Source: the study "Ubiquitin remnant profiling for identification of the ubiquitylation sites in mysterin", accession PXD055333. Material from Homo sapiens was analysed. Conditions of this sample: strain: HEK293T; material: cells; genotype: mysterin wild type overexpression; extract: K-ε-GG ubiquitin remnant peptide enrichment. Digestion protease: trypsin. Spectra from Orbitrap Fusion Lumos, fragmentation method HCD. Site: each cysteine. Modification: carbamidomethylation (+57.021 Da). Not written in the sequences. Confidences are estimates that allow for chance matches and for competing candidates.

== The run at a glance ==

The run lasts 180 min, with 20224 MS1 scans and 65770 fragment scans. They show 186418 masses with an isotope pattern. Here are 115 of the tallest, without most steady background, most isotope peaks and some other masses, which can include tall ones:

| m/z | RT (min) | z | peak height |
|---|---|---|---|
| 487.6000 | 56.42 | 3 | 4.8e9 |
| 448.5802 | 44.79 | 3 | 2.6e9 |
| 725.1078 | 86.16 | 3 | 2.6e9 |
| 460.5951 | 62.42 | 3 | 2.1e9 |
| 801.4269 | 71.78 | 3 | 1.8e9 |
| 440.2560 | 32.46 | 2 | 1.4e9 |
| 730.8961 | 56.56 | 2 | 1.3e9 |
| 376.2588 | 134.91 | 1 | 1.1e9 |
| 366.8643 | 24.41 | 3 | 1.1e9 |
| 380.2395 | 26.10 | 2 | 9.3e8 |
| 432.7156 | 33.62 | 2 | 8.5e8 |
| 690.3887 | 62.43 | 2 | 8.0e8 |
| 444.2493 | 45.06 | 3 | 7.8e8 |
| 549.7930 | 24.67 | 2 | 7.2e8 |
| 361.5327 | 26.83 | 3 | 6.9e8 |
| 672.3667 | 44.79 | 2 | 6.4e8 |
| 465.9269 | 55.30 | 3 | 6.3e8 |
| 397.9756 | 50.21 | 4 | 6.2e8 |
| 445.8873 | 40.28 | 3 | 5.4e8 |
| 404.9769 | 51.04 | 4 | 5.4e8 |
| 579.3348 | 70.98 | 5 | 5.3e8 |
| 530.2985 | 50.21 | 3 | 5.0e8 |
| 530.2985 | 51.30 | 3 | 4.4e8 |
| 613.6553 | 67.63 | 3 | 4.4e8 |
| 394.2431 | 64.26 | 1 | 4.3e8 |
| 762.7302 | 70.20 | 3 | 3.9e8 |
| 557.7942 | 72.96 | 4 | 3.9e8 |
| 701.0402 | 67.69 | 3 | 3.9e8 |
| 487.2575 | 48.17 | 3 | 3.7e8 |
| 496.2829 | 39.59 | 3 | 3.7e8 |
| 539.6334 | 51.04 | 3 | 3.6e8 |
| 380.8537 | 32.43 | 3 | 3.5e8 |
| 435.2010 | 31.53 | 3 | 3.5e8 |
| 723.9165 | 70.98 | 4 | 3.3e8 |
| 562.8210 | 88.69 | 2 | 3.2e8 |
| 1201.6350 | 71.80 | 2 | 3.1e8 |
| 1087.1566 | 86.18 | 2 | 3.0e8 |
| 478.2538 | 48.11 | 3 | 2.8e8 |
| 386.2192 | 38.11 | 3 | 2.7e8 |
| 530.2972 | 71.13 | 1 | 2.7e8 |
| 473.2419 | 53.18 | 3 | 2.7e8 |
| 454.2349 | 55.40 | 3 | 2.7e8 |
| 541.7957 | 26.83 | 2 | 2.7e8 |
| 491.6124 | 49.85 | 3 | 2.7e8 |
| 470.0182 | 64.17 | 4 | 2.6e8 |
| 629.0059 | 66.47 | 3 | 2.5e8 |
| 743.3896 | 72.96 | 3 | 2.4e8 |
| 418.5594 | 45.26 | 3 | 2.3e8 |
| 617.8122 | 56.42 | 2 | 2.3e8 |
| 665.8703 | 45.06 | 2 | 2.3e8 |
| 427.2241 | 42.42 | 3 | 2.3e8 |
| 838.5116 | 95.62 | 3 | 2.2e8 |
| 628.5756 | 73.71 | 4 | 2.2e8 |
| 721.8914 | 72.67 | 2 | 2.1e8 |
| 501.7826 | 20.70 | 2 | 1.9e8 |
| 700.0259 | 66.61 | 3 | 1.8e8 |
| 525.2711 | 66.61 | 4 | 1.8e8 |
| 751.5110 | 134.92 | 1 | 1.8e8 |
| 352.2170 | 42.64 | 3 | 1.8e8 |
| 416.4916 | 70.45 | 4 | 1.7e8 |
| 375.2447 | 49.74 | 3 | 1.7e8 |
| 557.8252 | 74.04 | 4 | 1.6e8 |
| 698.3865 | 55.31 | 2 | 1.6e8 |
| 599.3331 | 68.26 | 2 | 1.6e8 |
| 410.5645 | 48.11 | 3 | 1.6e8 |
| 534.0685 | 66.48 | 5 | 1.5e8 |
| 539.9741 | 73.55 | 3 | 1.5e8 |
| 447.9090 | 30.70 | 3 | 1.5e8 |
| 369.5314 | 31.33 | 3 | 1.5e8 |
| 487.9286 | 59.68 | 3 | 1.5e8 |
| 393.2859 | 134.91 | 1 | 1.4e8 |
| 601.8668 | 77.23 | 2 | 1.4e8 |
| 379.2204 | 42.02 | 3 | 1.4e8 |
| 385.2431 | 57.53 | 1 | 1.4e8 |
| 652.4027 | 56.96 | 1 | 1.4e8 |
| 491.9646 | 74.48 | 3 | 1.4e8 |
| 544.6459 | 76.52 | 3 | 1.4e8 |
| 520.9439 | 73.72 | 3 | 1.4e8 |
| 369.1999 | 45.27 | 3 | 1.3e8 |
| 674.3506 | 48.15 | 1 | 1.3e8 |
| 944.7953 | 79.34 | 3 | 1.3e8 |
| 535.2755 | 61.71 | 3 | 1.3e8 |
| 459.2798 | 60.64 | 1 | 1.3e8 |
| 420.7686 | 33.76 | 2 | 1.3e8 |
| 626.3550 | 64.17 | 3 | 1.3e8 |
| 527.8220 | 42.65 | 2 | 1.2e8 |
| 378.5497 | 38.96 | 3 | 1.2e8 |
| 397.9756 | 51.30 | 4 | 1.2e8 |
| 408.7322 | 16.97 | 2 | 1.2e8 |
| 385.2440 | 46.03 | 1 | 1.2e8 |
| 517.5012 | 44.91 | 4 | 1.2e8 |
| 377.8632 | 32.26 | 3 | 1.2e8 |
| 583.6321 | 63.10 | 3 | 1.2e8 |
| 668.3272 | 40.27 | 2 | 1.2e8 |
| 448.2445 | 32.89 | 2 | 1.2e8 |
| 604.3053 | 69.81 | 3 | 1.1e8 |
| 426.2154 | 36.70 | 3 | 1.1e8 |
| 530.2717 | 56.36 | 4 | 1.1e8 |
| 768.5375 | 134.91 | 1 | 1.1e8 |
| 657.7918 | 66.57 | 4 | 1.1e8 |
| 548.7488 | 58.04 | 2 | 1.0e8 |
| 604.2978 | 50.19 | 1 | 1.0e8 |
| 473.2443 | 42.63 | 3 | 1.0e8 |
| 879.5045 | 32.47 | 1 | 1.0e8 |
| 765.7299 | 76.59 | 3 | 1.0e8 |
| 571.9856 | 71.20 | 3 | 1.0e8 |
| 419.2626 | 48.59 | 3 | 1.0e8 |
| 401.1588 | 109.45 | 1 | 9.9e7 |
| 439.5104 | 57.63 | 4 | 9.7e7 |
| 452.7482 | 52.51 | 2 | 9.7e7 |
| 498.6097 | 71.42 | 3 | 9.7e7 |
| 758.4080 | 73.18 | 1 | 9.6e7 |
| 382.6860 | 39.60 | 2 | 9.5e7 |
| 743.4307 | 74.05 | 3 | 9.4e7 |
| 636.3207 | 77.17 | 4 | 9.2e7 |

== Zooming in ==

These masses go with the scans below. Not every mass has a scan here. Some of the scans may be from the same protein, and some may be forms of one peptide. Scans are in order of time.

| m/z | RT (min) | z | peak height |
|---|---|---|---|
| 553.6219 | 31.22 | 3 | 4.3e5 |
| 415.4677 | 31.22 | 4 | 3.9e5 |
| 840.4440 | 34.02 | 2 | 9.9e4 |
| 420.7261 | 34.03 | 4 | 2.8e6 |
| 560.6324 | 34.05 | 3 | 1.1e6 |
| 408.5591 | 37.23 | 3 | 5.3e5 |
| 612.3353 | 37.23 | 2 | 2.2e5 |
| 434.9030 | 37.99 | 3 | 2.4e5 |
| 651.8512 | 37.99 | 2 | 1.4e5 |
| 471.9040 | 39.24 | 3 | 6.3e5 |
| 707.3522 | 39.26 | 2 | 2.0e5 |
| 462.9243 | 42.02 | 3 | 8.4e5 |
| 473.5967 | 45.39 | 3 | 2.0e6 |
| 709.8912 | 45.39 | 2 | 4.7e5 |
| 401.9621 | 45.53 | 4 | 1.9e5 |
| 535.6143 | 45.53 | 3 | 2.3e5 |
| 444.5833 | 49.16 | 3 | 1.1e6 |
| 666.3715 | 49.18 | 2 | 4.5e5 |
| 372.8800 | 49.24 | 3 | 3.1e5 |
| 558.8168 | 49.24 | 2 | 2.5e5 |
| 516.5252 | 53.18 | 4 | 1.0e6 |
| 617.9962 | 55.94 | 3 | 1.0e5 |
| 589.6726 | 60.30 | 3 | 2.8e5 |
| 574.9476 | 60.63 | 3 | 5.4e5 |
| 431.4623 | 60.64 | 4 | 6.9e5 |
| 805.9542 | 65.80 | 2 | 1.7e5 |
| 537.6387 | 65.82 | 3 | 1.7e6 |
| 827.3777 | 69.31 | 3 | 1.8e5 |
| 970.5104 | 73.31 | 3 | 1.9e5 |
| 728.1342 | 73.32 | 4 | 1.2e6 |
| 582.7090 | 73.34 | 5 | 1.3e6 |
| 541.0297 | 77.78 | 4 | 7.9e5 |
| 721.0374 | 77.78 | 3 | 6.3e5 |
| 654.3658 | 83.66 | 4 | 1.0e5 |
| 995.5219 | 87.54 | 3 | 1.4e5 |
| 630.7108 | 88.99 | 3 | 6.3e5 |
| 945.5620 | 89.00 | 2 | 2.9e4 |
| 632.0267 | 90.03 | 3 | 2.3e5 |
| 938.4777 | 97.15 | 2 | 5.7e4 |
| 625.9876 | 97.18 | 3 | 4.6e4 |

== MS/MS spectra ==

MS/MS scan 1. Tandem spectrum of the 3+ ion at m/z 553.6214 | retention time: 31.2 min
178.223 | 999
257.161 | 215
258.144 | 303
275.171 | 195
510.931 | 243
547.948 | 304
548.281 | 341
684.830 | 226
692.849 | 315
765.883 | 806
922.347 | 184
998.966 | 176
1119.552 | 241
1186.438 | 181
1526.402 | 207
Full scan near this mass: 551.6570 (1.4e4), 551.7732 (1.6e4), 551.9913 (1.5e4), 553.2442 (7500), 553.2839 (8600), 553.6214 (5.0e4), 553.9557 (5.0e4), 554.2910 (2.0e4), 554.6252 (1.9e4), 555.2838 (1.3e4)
Potential peptides: {"KPEGKPDQK(+114.04)FDQK": 0.85}
Protein: Matrin-3 (MATR3, P43243)
Ions assigned:
275.171  y2+
1119.552  y8+
765.883  y12++
692.849  b11++
257.161  y2-H2O+
258.144  y2-NH3+
547.948  prec-NH3+++
548.281  prec-NH3+++ 13C

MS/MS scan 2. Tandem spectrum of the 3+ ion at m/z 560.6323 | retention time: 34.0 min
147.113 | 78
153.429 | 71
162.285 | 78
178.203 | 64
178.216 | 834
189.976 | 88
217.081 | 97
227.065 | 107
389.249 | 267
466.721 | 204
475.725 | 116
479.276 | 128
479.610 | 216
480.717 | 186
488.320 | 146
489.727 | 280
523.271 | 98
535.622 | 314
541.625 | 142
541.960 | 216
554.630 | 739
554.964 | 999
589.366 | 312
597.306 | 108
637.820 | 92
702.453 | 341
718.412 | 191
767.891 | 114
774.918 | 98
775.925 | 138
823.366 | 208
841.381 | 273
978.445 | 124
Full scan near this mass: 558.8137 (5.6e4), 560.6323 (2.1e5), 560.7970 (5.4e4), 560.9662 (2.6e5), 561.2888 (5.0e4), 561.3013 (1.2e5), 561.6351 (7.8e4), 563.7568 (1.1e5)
Potential peptides: {"EDSQRPGAHLTVK(+114.04)K": 0.95}
Protein: Heterogeneous nuclear ribonucleoprotein A1 (HNRNPA1, P09651) (or a close relative)
Ions assigned:
147.113  y1+
389.249  y2+
488.320  y3+
589.366  y4+
702.453  y5+
718.412  y12++
479.276  y12+++
775.925  y13++
841.381  b8+
978.445  b9+
489.727  b9++
227.065  b2-H2O+
823.366  b8-H2O+
480.717  b9-H2O++
217.081  a2+
554.630  prec-H2O+++
554.964  prec-NH3+++
479.610  y12+++ 13C

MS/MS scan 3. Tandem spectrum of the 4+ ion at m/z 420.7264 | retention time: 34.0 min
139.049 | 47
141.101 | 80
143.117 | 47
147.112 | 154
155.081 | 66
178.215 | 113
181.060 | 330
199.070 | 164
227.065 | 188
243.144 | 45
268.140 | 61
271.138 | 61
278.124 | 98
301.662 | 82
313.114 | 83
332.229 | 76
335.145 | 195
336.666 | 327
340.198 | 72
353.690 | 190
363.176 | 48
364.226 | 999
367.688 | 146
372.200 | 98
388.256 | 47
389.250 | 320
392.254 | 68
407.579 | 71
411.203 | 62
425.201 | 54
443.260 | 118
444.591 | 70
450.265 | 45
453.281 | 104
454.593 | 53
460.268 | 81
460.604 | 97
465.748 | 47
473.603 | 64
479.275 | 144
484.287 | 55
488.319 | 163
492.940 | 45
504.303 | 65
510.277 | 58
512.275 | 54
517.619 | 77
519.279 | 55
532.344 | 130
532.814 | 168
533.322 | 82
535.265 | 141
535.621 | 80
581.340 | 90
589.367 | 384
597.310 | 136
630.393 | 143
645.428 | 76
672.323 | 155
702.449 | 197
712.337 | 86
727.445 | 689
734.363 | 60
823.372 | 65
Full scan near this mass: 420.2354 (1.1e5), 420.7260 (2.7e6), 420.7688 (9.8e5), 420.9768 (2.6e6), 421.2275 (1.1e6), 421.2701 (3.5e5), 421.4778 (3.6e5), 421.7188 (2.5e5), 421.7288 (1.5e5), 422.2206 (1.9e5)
The same neutral mass as scan 2, in a different charge state and at about the same time. Shared peaks include scan 2's y1+, y2+, y3+, y4+, y5+ and y12+++.
Potential peptides: {"EDSQRPGAHLTVK(+114.04)K": 0.98}
Protein: Heterogeneous nuclear ribonucleoprotein A1 (HNRNPA1, P09651) (or a close relative)
Ions assigned:
147.112  y1+
389.250  y2+
488.319  y3+
589.367  y4+
702.449  y5+
484.287  y8++
532.814  y9++
407.579  y10+++
450.265  y11+++
479.275  y12+++
517.619  y13+++
227.065  b2-H2O+
823.372  b8-H2O+
363.176  internal PGAH
372.200  internal SQR
443.260  internal TVK(+114.04)

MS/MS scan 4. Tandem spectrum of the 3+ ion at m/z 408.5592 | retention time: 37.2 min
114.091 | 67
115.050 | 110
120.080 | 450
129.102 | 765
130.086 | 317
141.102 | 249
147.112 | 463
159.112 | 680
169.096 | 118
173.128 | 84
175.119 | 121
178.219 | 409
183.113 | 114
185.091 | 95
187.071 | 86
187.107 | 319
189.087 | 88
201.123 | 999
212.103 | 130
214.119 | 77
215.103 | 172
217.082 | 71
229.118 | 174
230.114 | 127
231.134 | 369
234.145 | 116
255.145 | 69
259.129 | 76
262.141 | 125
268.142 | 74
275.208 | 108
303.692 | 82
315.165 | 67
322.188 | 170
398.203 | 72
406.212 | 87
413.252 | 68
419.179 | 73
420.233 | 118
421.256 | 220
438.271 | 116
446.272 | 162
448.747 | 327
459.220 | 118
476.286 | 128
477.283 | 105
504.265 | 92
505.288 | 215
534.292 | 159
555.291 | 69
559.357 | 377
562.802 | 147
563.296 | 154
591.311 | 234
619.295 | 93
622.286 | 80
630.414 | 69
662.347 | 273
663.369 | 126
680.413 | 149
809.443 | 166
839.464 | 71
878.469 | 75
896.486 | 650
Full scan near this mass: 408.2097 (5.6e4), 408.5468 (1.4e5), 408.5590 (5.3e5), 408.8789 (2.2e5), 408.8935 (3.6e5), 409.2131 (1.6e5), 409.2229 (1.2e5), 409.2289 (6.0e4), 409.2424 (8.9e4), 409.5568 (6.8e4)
Potential peptides: {"VDLSEK(+114.04)YKK": 0.99}
Protein: Matrin-3 (MATR3, P43243)
Ions assigned:
147.112  y1+
275.208  y2+
438.271  y3+
680.413  y4+
809.443  y5+
896.486  y6+
448.747  y6++
505.288  y7++
562.802  y8++
215.103  b2+
129.102  y1-H2O+
130.086  y1-NH3+
878.469  y6-H2O+
187.107  a2+
459.220  internal SEK(+114.04)
622.286  internal SEK(+114.04)Y

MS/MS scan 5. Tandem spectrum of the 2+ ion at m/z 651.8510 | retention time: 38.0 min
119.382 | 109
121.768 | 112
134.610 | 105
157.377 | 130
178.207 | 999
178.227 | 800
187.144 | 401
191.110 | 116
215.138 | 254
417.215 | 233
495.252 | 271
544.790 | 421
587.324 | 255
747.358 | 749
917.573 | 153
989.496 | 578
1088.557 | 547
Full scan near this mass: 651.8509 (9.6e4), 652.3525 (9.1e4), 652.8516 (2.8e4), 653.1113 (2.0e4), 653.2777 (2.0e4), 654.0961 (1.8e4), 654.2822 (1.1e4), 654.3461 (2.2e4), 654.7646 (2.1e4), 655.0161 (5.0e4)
Potential peptides: {"TIVK(+114.04)CAVNQR": 0.99}
Protein: Splicing factor 3B subunit 3 (SF3B3, Q15393)
Ions assigned:
417.215  y3+
587.324  y5+
747.358  y6+
989.496  y7+
495.252  y7++
1088.557  y8+
544.790  y8++
215.138  b2+
187.144  a2+

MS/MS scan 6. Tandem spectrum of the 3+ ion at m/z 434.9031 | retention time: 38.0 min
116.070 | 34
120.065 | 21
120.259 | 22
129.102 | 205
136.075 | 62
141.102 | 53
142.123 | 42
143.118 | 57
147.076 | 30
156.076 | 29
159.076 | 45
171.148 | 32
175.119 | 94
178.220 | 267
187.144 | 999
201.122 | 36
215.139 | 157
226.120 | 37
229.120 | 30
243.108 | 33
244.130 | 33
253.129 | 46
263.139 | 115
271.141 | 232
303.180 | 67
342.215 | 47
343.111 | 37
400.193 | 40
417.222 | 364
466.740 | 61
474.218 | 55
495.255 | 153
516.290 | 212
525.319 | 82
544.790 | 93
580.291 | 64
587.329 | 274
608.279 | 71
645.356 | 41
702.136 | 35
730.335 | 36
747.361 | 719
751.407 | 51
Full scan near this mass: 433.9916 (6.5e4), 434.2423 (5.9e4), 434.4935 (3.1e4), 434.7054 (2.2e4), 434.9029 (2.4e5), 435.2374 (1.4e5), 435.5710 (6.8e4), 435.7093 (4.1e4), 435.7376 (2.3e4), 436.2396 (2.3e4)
Same neutral mass as scan 5, in a different charge state and at about the same time. The peaks in common include that scan's b2+, y3+, y5+, y6+, y7++ and y8++.
Potential peptides: {"TIVK(+114.04)CAVNQR": 0.99}
Protein: Splicing factor 3B subunit 3 (SF3B3, Q15393)
Ions assigned:
175.119  y1+
303.180  y2+
417.222  y3+
516.290  y4+
587.329  y5+
747.361  y6+
495.255  y7++
544.790  y8++
215.139  b2+
400.193  y3-NH3+
730.335  y6-NH3+
187.144  a2+
243.108  internal NQ
342.215  internal VK(+114.04)
474.218  internal K(+114.04)CA

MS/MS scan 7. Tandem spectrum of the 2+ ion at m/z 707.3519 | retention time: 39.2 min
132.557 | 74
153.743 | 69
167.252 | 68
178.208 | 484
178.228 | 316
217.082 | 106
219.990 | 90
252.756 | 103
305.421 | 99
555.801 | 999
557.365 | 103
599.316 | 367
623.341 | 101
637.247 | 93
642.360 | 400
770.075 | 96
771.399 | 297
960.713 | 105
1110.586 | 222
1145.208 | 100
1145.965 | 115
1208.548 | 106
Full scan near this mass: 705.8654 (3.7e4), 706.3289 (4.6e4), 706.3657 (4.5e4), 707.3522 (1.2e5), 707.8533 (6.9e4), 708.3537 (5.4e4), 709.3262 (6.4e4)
Potential peptides: {"SESPK(+114.04)EPEQLR": 0.90}
Protein: Heterogeneous nuclear ribonucleoprotein A1 (HNRNPA1, P09651) (or a close relative)
Ions assigned:
642.360  y5+
771.399  y6+
1110.586  y8+
555.801  y8++
599.316  y9++
217.082  b2+

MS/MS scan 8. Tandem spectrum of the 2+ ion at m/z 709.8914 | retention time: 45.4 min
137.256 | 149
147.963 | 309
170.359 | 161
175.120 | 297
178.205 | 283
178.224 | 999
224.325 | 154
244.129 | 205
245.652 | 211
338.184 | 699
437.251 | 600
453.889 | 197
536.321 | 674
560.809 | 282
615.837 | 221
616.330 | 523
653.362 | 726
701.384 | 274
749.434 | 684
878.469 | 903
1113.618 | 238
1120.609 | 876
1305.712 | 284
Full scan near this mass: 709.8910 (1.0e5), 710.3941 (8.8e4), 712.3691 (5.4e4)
Potential peptides: {"IGQK(+114.04)ENVVVYR": 0.99}
Protein: DNA excision repair protein ERCC-6-like (ERCC6L, Q2NKX8)
Ions assigned:
175.120  y1+
338.184  y2+
437.251  y3+
536.321  y4+
749.434  y6+
878.469  y7+
1120.609  y8+
560.809  y8++
1305.712  y10+
653.362  y10++
615.837  y9-H2O++
616.330  y9-NH3++
701.384  prec-NH3++

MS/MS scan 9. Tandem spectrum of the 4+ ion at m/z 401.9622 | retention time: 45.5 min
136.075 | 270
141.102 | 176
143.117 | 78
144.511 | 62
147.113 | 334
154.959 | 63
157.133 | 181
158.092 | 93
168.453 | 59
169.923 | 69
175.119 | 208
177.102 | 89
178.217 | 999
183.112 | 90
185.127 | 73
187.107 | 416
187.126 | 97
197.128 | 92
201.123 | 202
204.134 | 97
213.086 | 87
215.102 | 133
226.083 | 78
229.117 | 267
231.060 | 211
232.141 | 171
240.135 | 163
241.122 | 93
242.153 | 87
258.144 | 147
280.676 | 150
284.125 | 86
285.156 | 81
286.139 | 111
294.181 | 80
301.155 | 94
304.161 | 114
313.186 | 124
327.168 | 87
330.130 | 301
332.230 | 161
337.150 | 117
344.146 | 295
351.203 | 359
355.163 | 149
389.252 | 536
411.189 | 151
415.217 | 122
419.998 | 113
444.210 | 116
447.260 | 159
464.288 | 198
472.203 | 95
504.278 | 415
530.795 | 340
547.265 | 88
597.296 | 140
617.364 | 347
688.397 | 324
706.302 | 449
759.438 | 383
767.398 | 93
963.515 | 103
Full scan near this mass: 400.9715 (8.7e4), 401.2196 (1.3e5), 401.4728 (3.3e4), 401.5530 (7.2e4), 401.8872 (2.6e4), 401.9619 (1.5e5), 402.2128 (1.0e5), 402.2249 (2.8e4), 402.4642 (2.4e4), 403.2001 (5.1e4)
Potential peptides: {"EKDATPGEK(+114.04)ALGFK": 0.99}
Protein: DNA excision repair protein ERCC-6-like (ERCC6L, Q2NKX8)
Ions assigned:
147.113  y1+
294.181  y2+
351.203  y3+
464.288  y4+
963.515  y8+
530.795  y9++
258.144  b2+
444.210  b4+
447.260  y4-NH3+
240.135  b2-H2O+
241.122  b2-NH3+
355.163  b3-H2O+

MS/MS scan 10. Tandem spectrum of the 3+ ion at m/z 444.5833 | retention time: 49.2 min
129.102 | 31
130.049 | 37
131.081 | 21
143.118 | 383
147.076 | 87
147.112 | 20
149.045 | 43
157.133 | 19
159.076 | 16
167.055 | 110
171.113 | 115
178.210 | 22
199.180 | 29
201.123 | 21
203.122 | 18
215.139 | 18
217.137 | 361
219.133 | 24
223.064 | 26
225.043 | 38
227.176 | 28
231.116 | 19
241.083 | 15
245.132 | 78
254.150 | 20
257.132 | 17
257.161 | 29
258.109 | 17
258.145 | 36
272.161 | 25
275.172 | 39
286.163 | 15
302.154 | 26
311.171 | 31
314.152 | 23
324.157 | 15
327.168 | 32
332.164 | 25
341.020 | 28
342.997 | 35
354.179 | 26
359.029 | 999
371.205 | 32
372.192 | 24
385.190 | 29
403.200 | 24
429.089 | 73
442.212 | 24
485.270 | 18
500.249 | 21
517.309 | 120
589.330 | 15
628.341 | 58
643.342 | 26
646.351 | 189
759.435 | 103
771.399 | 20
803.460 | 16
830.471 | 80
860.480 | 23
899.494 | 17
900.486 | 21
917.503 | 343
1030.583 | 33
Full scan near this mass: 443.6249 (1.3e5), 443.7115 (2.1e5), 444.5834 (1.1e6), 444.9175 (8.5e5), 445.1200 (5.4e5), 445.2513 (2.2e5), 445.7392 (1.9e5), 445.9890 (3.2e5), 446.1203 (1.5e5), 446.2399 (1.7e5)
Potential peptides: {"AVMISAIEK(+114.04)QK": 0.99}
Protein: Splicing factor 3B subunit 3 (SF3B3, Q15393)
Ions assigned:
147.112  y1+
275.172  y2+
517.309  y3+
646.351  y4+
759.435  y5+
830.471  y6+
917.503  y7+
1030.583  y8+
171.113  b2+
302.154  b3+
129.102  y1-H2O+
257.161  y2-H2O+
258.145  y2-NH3+
628.341  y4-H2O+
899.494  y7-H2O+
143.118  a2+
254.150  internal ISA-H2O
272.161  internal ISA
314.152  internal MIS-H2O
332.164  internal MIS
403.200  internal MISA
485.270  internal IEK(+114.04)
500.249  internal EK(+114.04)Q

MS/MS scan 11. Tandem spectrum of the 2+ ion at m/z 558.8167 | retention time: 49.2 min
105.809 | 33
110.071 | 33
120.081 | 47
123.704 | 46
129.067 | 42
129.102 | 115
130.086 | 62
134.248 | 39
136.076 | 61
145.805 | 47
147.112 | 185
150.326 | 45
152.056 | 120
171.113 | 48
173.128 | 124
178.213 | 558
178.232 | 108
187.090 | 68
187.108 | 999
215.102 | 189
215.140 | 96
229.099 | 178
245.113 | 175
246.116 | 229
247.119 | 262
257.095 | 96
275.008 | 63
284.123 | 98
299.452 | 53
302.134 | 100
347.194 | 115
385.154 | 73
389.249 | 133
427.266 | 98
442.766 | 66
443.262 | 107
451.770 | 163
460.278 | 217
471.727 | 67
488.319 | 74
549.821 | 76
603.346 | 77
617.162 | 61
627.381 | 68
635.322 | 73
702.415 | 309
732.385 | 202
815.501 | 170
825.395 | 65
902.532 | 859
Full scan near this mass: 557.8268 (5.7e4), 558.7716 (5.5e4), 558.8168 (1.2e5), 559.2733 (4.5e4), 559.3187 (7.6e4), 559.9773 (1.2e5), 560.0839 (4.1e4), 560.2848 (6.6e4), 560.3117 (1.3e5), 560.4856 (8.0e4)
Potential peptides: {"DVSLK(+114.04)IAEK": 0.99}
Protein: NADP-dependent malic enzyme (ME1, P48163)
Ions assigned:
147.112  y1+
347.194  y3+
460.278  y4+
702.415  y5+
815.501  y6+
902.532  y7+
451.770  y7++
215.102  b2+
302.134  b3+
129.102  y1-H2O+
130.086  y1-NH3+
442.766  y7-H2O++
443.262  y7-NH3++
284.123  b3-H2O+
187.108  a2+
427.266  internal K(+114.04)IA

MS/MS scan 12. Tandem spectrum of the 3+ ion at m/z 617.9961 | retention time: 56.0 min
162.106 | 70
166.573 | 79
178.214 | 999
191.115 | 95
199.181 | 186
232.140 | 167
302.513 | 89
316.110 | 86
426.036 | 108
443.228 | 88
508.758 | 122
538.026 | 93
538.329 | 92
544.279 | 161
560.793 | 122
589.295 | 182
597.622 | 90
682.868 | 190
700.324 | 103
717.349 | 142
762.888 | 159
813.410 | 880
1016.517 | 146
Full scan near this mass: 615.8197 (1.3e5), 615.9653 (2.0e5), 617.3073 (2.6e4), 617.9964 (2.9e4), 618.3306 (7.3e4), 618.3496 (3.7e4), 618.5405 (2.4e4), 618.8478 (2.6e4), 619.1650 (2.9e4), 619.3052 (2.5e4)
Potential peptides: {"LITCGTVEEK(+114.04)IYRR": 0.60}
Protein: DNA excision repair protein ERCC-6-like (ERCC6L, Q2NKX8), if the peptide is right
Ions assigned:
682.868  y10++
762.888  y11++
813.410  y12++
199.181  a2+

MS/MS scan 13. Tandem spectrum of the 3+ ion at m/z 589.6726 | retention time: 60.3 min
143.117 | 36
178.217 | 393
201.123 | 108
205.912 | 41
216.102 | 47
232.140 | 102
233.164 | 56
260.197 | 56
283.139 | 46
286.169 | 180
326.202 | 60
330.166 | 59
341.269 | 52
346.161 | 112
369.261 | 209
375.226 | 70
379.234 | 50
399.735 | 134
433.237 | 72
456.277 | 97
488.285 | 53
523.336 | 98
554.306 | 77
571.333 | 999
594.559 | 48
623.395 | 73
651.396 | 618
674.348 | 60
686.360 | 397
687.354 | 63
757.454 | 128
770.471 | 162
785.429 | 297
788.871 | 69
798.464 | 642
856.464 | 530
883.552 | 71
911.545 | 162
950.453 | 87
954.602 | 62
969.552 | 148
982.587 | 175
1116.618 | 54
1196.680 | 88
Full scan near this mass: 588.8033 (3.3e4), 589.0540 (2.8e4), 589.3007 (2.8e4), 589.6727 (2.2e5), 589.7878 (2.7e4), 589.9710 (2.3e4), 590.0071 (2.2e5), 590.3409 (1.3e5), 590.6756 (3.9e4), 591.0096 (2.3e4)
Potential peptides: {"RIVPGQFLAVDPK(+114.04)GR": 0.99}
Protein: Splicing factor 3B subunit 3 (SF3B3, Q15393)
Ions assigned:
232.140  y2+
571.333  y4+
286.169  y4++
686.360  y5+
785.429  y6+
856.464  y7+
969.552  y8+
1116.618  y9+
369.261  b3+
523.336  b5+
651.396  b6+
326.202  b6++
798.464  b7+
399.735  b7++
911.545  b8+
456.277  b8++
982.587  b9+
1196.680  b11+
554.306  y4-NH3+
341.269  a3+
770.471  a7+
883.552  a8+
283.139  internal PGQ

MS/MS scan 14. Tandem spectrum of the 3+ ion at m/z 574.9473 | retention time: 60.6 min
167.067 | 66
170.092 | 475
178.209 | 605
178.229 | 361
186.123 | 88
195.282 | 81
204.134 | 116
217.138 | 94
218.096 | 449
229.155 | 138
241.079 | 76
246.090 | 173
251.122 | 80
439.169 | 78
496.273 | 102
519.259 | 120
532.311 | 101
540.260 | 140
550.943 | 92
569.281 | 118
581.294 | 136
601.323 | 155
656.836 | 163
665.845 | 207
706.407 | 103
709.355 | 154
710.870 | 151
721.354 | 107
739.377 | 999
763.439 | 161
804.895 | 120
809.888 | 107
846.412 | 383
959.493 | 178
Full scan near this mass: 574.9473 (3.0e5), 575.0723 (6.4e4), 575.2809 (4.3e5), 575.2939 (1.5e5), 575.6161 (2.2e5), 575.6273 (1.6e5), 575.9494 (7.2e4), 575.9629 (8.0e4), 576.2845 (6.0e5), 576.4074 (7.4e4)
Potential peptides: {"NMFEK(+114.04)IHQETFGK": 0.99}
Protein: Splicing factor 3B subunit 3 (SF3B3, Q15393)
Ions assigned:
204.134  y2+
581.294  y5+
709.355  y6+
846.412  y7+
959.493  y8+
601.323  y9++
665.845  y10++
739.377  y11++
804.895  y12++
246.090  b2+
186.123  y2-H2O+
656.836  y10-H2O++
218.096  a2+
569.281  prec-NH3+++
519.259  internal FEK(+114.04)

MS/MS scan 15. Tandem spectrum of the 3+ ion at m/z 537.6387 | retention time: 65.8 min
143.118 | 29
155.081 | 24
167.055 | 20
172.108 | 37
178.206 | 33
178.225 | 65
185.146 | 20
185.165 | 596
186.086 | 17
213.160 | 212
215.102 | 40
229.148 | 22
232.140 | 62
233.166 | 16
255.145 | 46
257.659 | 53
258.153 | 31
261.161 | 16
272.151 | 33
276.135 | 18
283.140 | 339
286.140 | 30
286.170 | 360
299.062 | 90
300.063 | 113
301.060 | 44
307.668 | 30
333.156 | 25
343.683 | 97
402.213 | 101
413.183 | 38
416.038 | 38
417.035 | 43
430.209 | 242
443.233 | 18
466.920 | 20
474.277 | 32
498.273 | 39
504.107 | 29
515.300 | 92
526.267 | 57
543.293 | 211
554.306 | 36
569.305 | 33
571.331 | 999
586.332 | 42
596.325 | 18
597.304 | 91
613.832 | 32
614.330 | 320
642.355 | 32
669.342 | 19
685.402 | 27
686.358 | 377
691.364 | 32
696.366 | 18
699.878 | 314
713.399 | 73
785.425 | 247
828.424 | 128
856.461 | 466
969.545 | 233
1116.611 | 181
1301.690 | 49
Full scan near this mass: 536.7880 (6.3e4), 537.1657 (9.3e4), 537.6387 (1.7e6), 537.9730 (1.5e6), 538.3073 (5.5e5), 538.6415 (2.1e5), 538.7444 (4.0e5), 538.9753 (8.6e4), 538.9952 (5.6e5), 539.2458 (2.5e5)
Compared with scan 13, the neutral mass is about 156.10 Da lighter. Recurring here: that scan's y2+, y4+, y4++, y5+, y6+, y7+, y8+ and y9+. Shifted by that mass: scan 13's b3+ to 213.160 (b2+ here), b7+ to 642.355 (b6+ here).
Potential peptides: {"IVPGQFLAVDPK(+114.04)GR": 0.99}
Protein: Splicing factor 3B subunit 3 (SF3B3, Q15393)
Ions assigned:
232.140  y2+
474.277  y3+
571.331  y4+
286.170  y4++
686.358  y5+
343.683  y5++
785.425  y6+
856.461  y7+
969.545  y8+
1116.611  y9+
1301.690  y11+
699.878  y12++
466.920  y12+++
213.160  b2+
642.355  b6+
554.306  y4-NH3+
613.832  y10-H2O++
614.330  y10-NH3++
691.364  y12-NH3++
185.165  a2+
155.081  internal PG
186.086  internal GQ
215.102  internal VD
233.166  internal FL-CO
261.161  internal FL
276.135  internal QF
283.140  internal PGQ
286.140  internal AVD
333.156  internal GQF
430.209  internal PGQF
543.293  internal PGQFL

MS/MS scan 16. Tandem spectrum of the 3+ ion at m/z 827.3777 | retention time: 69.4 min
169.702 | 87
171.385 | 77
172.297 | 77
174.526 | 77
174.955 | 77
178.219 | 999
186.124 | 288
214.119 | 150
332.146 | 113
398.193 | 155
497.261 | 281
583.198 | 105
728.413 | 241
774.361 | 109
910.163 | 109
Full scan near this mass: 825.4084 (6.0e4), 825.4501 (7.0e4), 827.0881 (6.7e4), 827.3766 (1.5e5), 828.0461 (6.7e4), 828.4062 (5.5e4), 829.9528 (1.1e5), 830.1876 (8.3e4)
Potential peptides: {"NVIDGDLCEQFNSMEPNK(+114.04)QK": 0.55}
Protein: Splicing factor 3B subunit 3 (SF3B3, Q15393), if the peptide is right
Ions assigned:
728.413  y5+
214.119  b2+
186.124  a2+

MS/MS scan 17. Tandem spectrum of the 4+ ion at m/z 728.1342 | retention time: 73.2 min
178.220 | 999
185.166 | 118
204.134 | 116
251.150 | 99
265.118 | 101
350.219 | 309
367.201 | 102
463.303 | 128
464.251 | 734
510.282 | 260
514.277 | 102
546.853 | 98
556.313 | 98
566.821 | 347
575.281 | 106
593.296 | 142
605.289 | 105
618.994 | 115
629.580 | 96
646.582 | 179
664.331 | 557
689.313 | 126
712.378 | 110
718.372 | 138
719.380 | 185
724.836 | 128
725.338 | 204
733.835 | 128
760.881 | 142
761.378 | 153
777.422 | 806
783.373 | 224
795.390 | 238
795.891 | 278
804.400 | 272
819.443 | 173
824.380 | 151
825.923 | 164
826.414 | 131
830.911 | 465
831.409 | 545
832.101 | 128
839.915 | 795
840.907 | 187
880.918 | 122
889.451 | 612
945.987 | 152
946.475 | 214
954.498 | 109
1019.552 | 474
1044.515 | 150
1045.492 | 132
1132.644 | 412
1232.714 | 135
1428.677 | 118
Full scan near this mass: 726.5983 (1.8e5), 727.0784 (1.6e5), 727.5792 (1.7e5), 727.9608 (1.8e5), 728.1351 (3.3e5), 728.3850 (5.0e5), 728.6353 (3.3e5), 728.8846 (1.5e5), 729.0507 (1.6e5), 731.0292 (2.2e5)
Potential peptides: {"VIHLSNLPHSGYSDSAVLK(+114.04)LAEPYGK": 0.99}
Protein: Matrin-3 (MATR3, P43243)
Ions assigned:
204.134  y2+
367.201  y3+
464.251  y4+
593.296  y5+
664.331  y6+
777.422  y7+
1019.552  y8+
510.282  y8++
1132.644  y9+
566.821  y9++
350.219  b3+
463.303  b4+
760.881  b14++
804.400  b15++
839.915  b16++
889.451  b17++
945.987  b18++
575.281  y5-H2O+
795.390  b15-H2O++
795.891  b15-NH3++
830.911  b16-H2O++
831.409  b16-NH3++
185.166  a2+
251.150  internal IH
556.313  internal K(+114.04)LAE
761.378  b14++ 13C

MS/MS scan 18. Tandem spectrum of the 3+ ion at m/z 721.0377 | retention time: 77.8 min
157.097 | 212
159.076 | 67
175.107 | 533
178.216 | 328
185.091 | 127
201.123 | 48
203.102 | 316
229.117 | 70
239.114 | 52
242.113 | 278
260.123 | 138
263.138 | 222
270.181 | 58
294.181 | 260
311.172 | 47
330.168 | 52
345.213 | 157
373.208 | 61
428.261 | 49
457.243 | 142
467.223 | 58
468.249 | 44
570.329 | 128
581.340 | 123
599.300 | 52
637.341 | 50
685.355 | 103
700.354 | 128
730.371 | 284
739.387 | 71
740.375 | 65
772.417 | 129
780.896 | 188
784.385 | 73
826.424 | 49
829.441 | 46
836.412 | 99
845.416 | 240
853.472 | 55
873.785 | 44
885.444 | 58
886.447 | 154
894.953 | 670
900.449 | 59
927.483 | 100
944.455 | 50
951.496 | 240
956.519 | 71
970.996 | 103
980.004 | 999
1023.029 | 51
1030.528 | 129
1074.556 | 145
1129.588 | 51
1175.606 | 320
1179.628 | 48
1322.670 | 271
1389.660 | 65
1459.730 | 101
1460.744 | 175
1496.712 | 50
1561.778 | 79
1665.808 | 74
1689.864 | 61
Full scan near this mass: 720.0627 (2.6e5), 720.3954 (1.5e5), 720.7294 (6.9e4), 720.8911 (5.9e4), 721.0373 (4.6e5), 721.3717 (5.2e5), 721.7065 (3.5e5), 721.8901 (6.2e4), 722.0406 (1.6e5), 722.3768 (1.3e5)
Potential peptides: {"TTGIVETHFTFK(+114.04)DLYFK": 0.99}
Protein: Guanine nucleotide-binding protein G(i) subunit alpha-3 (GNAI3, P08754)
Ions assigned:
294.181  y2+
457.243  y3+
570.329  y4+
685.355  y5+
927.483  y6+
1074.556  y7+
1175.606  y8+
1322.670  y9+
1459.730  y10+
730.371  y10++
780.896  y11++
845.416  y12++
894.953  y13++
951.496  y14++
980.004  y15++
1030.528  y16++
203.102  b2+
260.123  b3+
373.208  b4+
836.412  y12-H2O++
886.447  y13-NH3++
970.996  y15-H2O++
185.091  b2-H2O+
242.113  b3-H2O+
175.107  a2+
345.213  a4+
159.076  internal TG
201.123  internal VE-CO
229.117  internal VE
239.114  internal TH
270.181  internal GIV
467.223  internal VETH
1460.744  y10+ 13C

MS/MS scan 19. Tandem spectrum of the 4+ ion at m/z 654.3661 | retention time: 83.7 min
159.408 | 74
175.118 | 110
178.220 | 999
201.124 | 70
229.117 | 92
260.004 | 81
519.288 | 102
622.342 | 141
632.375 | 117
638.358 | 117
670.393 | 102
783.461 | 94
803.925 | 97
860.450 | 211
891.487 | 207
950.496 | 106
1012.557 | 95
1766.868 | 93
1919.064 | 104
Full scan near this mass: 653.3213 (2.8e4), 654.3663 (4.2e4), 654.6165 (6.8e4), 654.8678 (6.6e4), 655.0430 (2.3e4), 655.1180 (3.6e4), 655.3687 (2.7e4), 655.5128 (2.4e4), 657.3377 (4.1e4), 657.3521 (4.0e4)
Potential peptides: {"LKDLEALLNSK(+114.04)EAALSTALSEKR": 0.80, "LK(+114.04)DLEALLNSKEAALSTALSEKR": 0.05}
Same sequence; the site is what is uncertain.
Protein: Prelamin-A/C (LMNA, P02545)
Ions assigned, assuming the first:
175.118  y1+
519.288  y4+
632.375  y5+
891.487  y8+
638.358  y12++
783.461  b7+
670.393  b11++

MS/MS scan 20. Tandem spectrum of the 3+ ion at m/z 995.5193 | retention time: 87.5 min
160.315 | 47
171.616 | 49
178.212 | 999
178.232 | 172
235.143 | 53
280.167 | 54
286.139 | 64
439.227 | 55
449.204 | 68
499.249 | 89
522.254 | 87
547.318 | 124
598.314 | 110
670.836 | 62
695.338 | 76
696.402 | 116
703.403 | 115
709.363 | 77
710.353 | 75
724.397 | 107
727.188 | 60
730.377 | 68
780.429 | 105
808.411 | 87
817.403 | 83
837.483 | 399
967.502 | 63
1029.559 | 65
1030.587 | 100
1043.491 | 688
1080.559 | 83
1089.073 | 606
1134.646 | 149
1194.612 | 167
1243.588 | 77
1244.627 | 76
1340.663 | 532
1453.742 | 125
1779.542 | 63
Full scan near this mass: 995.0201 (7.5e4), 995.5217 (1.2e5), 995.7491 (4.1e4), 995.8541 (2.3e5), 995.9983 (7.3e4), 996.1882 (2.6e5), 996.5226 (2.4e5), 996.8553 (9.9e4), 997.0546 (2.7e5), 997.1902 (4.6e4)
Potential peptides: {"YVDGLFLPPSK(+114.04)TVLPTVPESPEEEVK": 0.90}
Protein: Zinc finger CCCH domain-containing protein 11A (ZC3H11A, O75152)
Ions assigned:
817.403  y7+
1043.491  y9+
522.254  y9++
1243.588  y11+
1340.663  y12+
670.836  y12++
1453.742  y13+
1089.073  y19++
695.338  b6+
808.411  b7+
1080.559  y19-NH3++
235.143  a2+
780.429  a7+
286.139  internal DGL
724.397  internal PPSK(+114.04)TV

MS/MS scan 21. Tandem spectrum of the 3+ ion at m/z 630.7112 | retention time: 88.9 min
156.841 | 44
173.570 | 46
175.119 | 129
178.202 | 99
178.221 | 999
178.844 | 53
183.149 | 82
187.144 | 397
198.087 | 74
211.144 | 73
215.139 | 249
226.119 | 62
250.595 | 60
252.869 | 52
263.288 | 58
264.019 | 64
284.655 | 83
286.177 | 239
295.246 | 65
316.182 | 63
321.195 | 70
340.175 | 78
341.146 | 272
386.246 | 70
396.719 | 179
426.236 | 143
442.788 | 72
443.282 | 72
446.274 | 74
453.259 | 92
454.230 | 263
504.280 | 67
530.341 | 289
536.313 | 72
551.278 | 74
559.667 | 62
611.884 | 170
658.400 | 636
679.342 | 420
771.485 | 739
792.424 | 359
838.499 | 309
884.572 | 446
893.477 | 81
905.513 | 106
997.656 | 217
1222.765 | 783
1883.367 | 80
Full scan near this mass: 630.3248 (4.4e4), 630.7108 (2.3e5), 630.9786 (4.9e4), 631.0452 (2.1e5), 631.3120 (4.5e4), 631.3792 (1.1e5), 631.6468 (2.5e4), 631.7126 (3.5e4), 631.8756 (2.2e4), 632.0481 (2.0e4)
Potential peptides: {"ITPENLPQILLQLK(+114.04)R": 0.99}
Protein: Matrin-3 (MATR3, P43243)
Ions assigned:
175.119  y1+
530.341  y3+
658.400  y4+
771.485  y5+
386.246  y5++
884.572  y6+
442.788  y6++
997.656  y7+
1222.765  y9+
611.884  y9++
838.499  y13++
215.139  b2+
893.477  b8+
321.195  y4-NH3++
187.144  a2+
183.149  internal LP-CO
211.144  internal LP
226.119  internal PQ
341.146  internal PEN
454.230  internal PENL
679.342  internal PENLPQ

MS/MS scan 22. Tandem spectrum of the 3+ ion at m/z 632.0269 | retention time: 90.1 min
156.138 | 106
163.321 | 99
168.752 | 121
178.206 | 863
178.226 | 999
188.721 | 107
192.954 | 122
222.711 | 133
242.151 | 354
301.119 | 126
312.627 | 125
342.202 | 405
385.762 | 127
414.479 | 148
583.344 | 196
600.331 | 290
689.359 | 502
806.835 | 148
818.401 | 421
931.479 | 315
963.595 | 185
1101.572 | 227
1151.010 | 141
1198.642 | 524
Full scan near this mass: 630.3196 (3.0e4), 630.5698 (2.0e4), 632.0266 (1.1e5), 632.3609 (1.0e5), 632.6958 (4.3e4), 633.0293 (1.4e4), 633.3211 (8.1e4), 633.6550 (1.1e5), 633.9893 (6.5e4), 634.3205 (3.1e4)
Potential peptides: {"IQLLDLPGIIEGAK(+114.04)DGK": 0.75, "IQLLDLPGIIEGAKDGK(+114.04)": 0.15}
Same sequence; the site is what is uncertain.
Protein: Developmentally-regulated GTP-binding protein 1 (DRG1, Q9Y295)
Ions assigned, assuming the first:
689.359  y6+
818.401  y7+
931.479  y8+
1198.642  y11+
242.151  b2+
583.344  b5+
963.595  b9+
342.202  internal LLD

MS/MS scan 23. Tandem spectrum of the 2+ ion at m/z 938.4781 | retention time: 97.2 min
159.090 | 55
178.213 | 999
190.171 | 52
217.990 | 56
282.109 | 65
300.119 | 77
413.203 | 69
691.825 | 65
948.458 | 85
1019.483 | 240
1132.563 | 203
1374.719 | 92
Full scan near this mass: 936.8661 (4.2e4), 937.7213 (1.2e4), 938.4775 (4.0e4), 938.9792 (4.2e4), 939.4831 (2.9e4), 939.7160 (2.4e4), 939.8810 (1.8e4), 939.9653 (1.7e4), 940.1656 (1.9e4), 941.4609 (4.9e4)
Potential peptides: {"(+42.01)-SSTLAK(+114.04)IAEIEAEMAR": 0.90}
Protein: Developmentally-regulated GTP-binding protein 1 (DRG1, Q9Y295)
Ions assigned:
948.458  y8+
1019.483  y9+
1132.563  y10+
1374.719  y11+
300.119  b3-H2O+
413.203  b4-H2O+

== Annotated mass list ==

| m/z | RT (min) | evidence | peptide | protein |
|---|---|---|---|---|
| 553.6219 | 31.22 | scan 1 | KPEGKPDQK(+114.04)FDQK | MATR3 |
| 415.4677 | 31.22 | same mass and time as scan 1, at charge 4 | KPEGKPDQK(+114.04)FDQK | MATR3 |
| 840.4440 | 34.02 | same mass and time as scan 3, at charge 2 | EDSQRPGAHLTVK(+114.04)K | HNRNPA1 (or a close relative) |
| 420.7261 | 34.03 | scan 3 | EDSQRPGAHLTVK(+114.04)K | HNRNPA1 (or a close relative) |
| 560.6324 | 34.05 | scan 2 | EDSQRPGAHLTVK(+114.04)K | HNRNPA1 (or a close relative) |
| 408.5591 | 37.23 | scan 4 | VDLSEK(+114.04)YKK | MATR3 |
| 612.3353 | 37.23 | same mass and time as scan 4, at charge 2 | VDLSEK(+114.04)YKK | MATR3 |
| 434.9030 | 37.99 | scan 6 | TIVK(+114.04)CAVNQR | SF3B3 |
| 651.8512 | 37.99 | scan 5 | TIVK(+114.04)CAVNQR | SF3B3 |
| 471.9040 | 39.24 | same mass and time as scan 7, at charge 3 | SESPK(+114.04)EPEQLR | HNRNPA1 (or a close relative) |
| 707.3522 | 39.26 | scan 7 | SESPK(+114.04)EPEQLR | HNRNPA1 (or a close relative) |
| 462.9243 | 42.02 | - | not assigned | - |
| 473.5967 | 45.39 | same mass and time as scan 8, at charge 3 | IGQK(+114.04)ENVVVYR | ERCC6L |
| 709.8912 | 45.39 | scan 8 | IGQK(+114.04)ENVVVYR | ERCC6L |
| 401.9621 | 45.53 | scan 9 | EKDATPGEK(+114.04)ALGFK | ERCC6L |
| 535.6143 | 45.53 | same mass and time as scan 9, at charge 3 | EKDATPGEK(+114.04)ALGFK | ERCC6L |
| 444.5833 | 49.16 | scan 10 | AVMISAIEK(+114.04)QK | SF3B3 |
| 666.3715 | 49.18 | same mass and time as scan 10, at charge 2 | AVMISAIEK(+114.04)QK | SF3B3 |
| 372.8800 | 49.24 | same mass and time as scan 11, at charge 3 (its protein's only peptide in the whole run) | DVSLK(+114.04)IAEK | ME1 (rests on one peptide) |
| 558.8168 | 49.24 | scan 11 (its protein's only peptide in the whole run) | DVSLK(+114.04)IAEK | ME1 (rests on one peptide) |
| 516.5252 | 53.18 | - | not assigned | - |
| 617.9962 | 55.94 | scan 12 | LITCGTVEEK(+114.04)IYRR (uncertain) | ERCC6L, if the peptide is right |
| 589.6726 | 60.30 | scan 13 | RIVPGQFLAVDPK(+114.04)GR | SF3B3 |
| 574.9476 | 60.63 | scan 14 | NMFEK(+114.04)IHQETFGK | SF3B3 |
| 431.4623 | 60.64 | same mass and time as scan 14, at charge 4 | NMFEK(+114.04)IHQETFGK | SF3B3 |
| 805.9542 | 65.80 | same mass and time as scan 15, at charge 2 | IVPGQFLAVDPK(+114.04)GR | SF3B3 |
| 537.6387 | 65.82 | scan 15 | IVPGQFLAVDPK(+114.04)GR | SF3B3 |
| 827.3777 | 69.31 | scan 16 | NVIDGDLCEQFNSMEPNK(+114.04)QK (uncertain) | SF3B3, if the peptide is right |
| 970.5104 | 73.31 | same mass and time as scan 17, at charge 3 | VIHLSNLPHSGYSDSAVLK(+114.04)LAEPYGK | MATR3 |
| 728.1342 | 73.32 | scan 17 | VIHLSNLPHSGYSDSAVLK(+114.04)LAEPYGK | MATR3 |
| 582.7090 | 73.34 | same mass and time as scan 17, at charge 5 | VIHLSNLPHSGYSDSAVLK(+114.04)LAEPYGK | MATR3 |
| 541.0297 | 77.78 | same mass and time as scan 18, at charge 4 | TTGIVETHFTFK(+114.04)DLYFK | GNAI3 |
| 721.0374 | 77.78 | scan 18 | TTGIVETHFTFK(+114.04)DLYFK | GNAI3 |
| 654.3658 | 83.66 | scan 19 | LKDLEALLNSK(+114.04)EAALSTALSEKR (site uncertain) | LMNA |
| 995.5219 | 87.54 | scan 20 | YVDGLFLPPSK(+114.04)TVLPTVPESPEEEVK | ZC3H11A |
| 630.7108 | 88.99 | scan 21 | ITPENLPQILLQLK(+114.04)R | MATR3 |
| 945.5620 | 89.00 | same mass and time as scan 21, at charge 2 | ITPENLPQILLQLK(+114.04)R | MATR3 |
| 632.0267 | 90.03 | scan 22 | IQLLDLPGIIEGAK(+114.04)DGK (site uncertain) | DRG1 |
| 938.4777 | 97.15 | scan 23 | (+42.01)-SSTLAK(+114.04)IAEIEAEMAR | DRG1 |
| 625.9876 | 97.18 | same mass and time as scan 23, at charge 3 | (+42.01)-SSTLAK(+114.04)IAEIEAEMAR | DRG1 |

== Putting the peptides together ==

- Scans 1, 4, 17 and 21: 4 peptides of Matrin-3 (MATR3, P43243). These scans cover residues 133-147, 479-491, 497-522 and 566-574 of its 847 residues.
- Scans 2, 3 and 7: 2 peptides of Heterogeneous nuclear ribonucleoprotein A1 (HNRNPA1, P09651). These scans cover residues 4-14 and 93-106 of its 372 residues. Each could also come from a close relative.
- Scans 5, 6, 10, 13, 14 and 15: 5 peptides of Splicing factor 3B subunit 3 (SF3B3, Q15393). These scans cover residues 97-109, 114-139 and 543-552 of its 1217 residues. Scan 16 may belong here too.
- Scans 8 and 9: 2 peptides of DNA excision repair protein ERCC-6-like (ERCC6L, Q2NKX8). These scans cover residues 299-312 and 573-583 of its 1250 residues. Scan 12 may belong here too.
- Scans 22 and 23: 2 peptides of Developmentally-regulated GTP-binding protein 1 (DRG1, Q9Y295). These scans cover residues 2-17 and 113-129 of its 367 residues.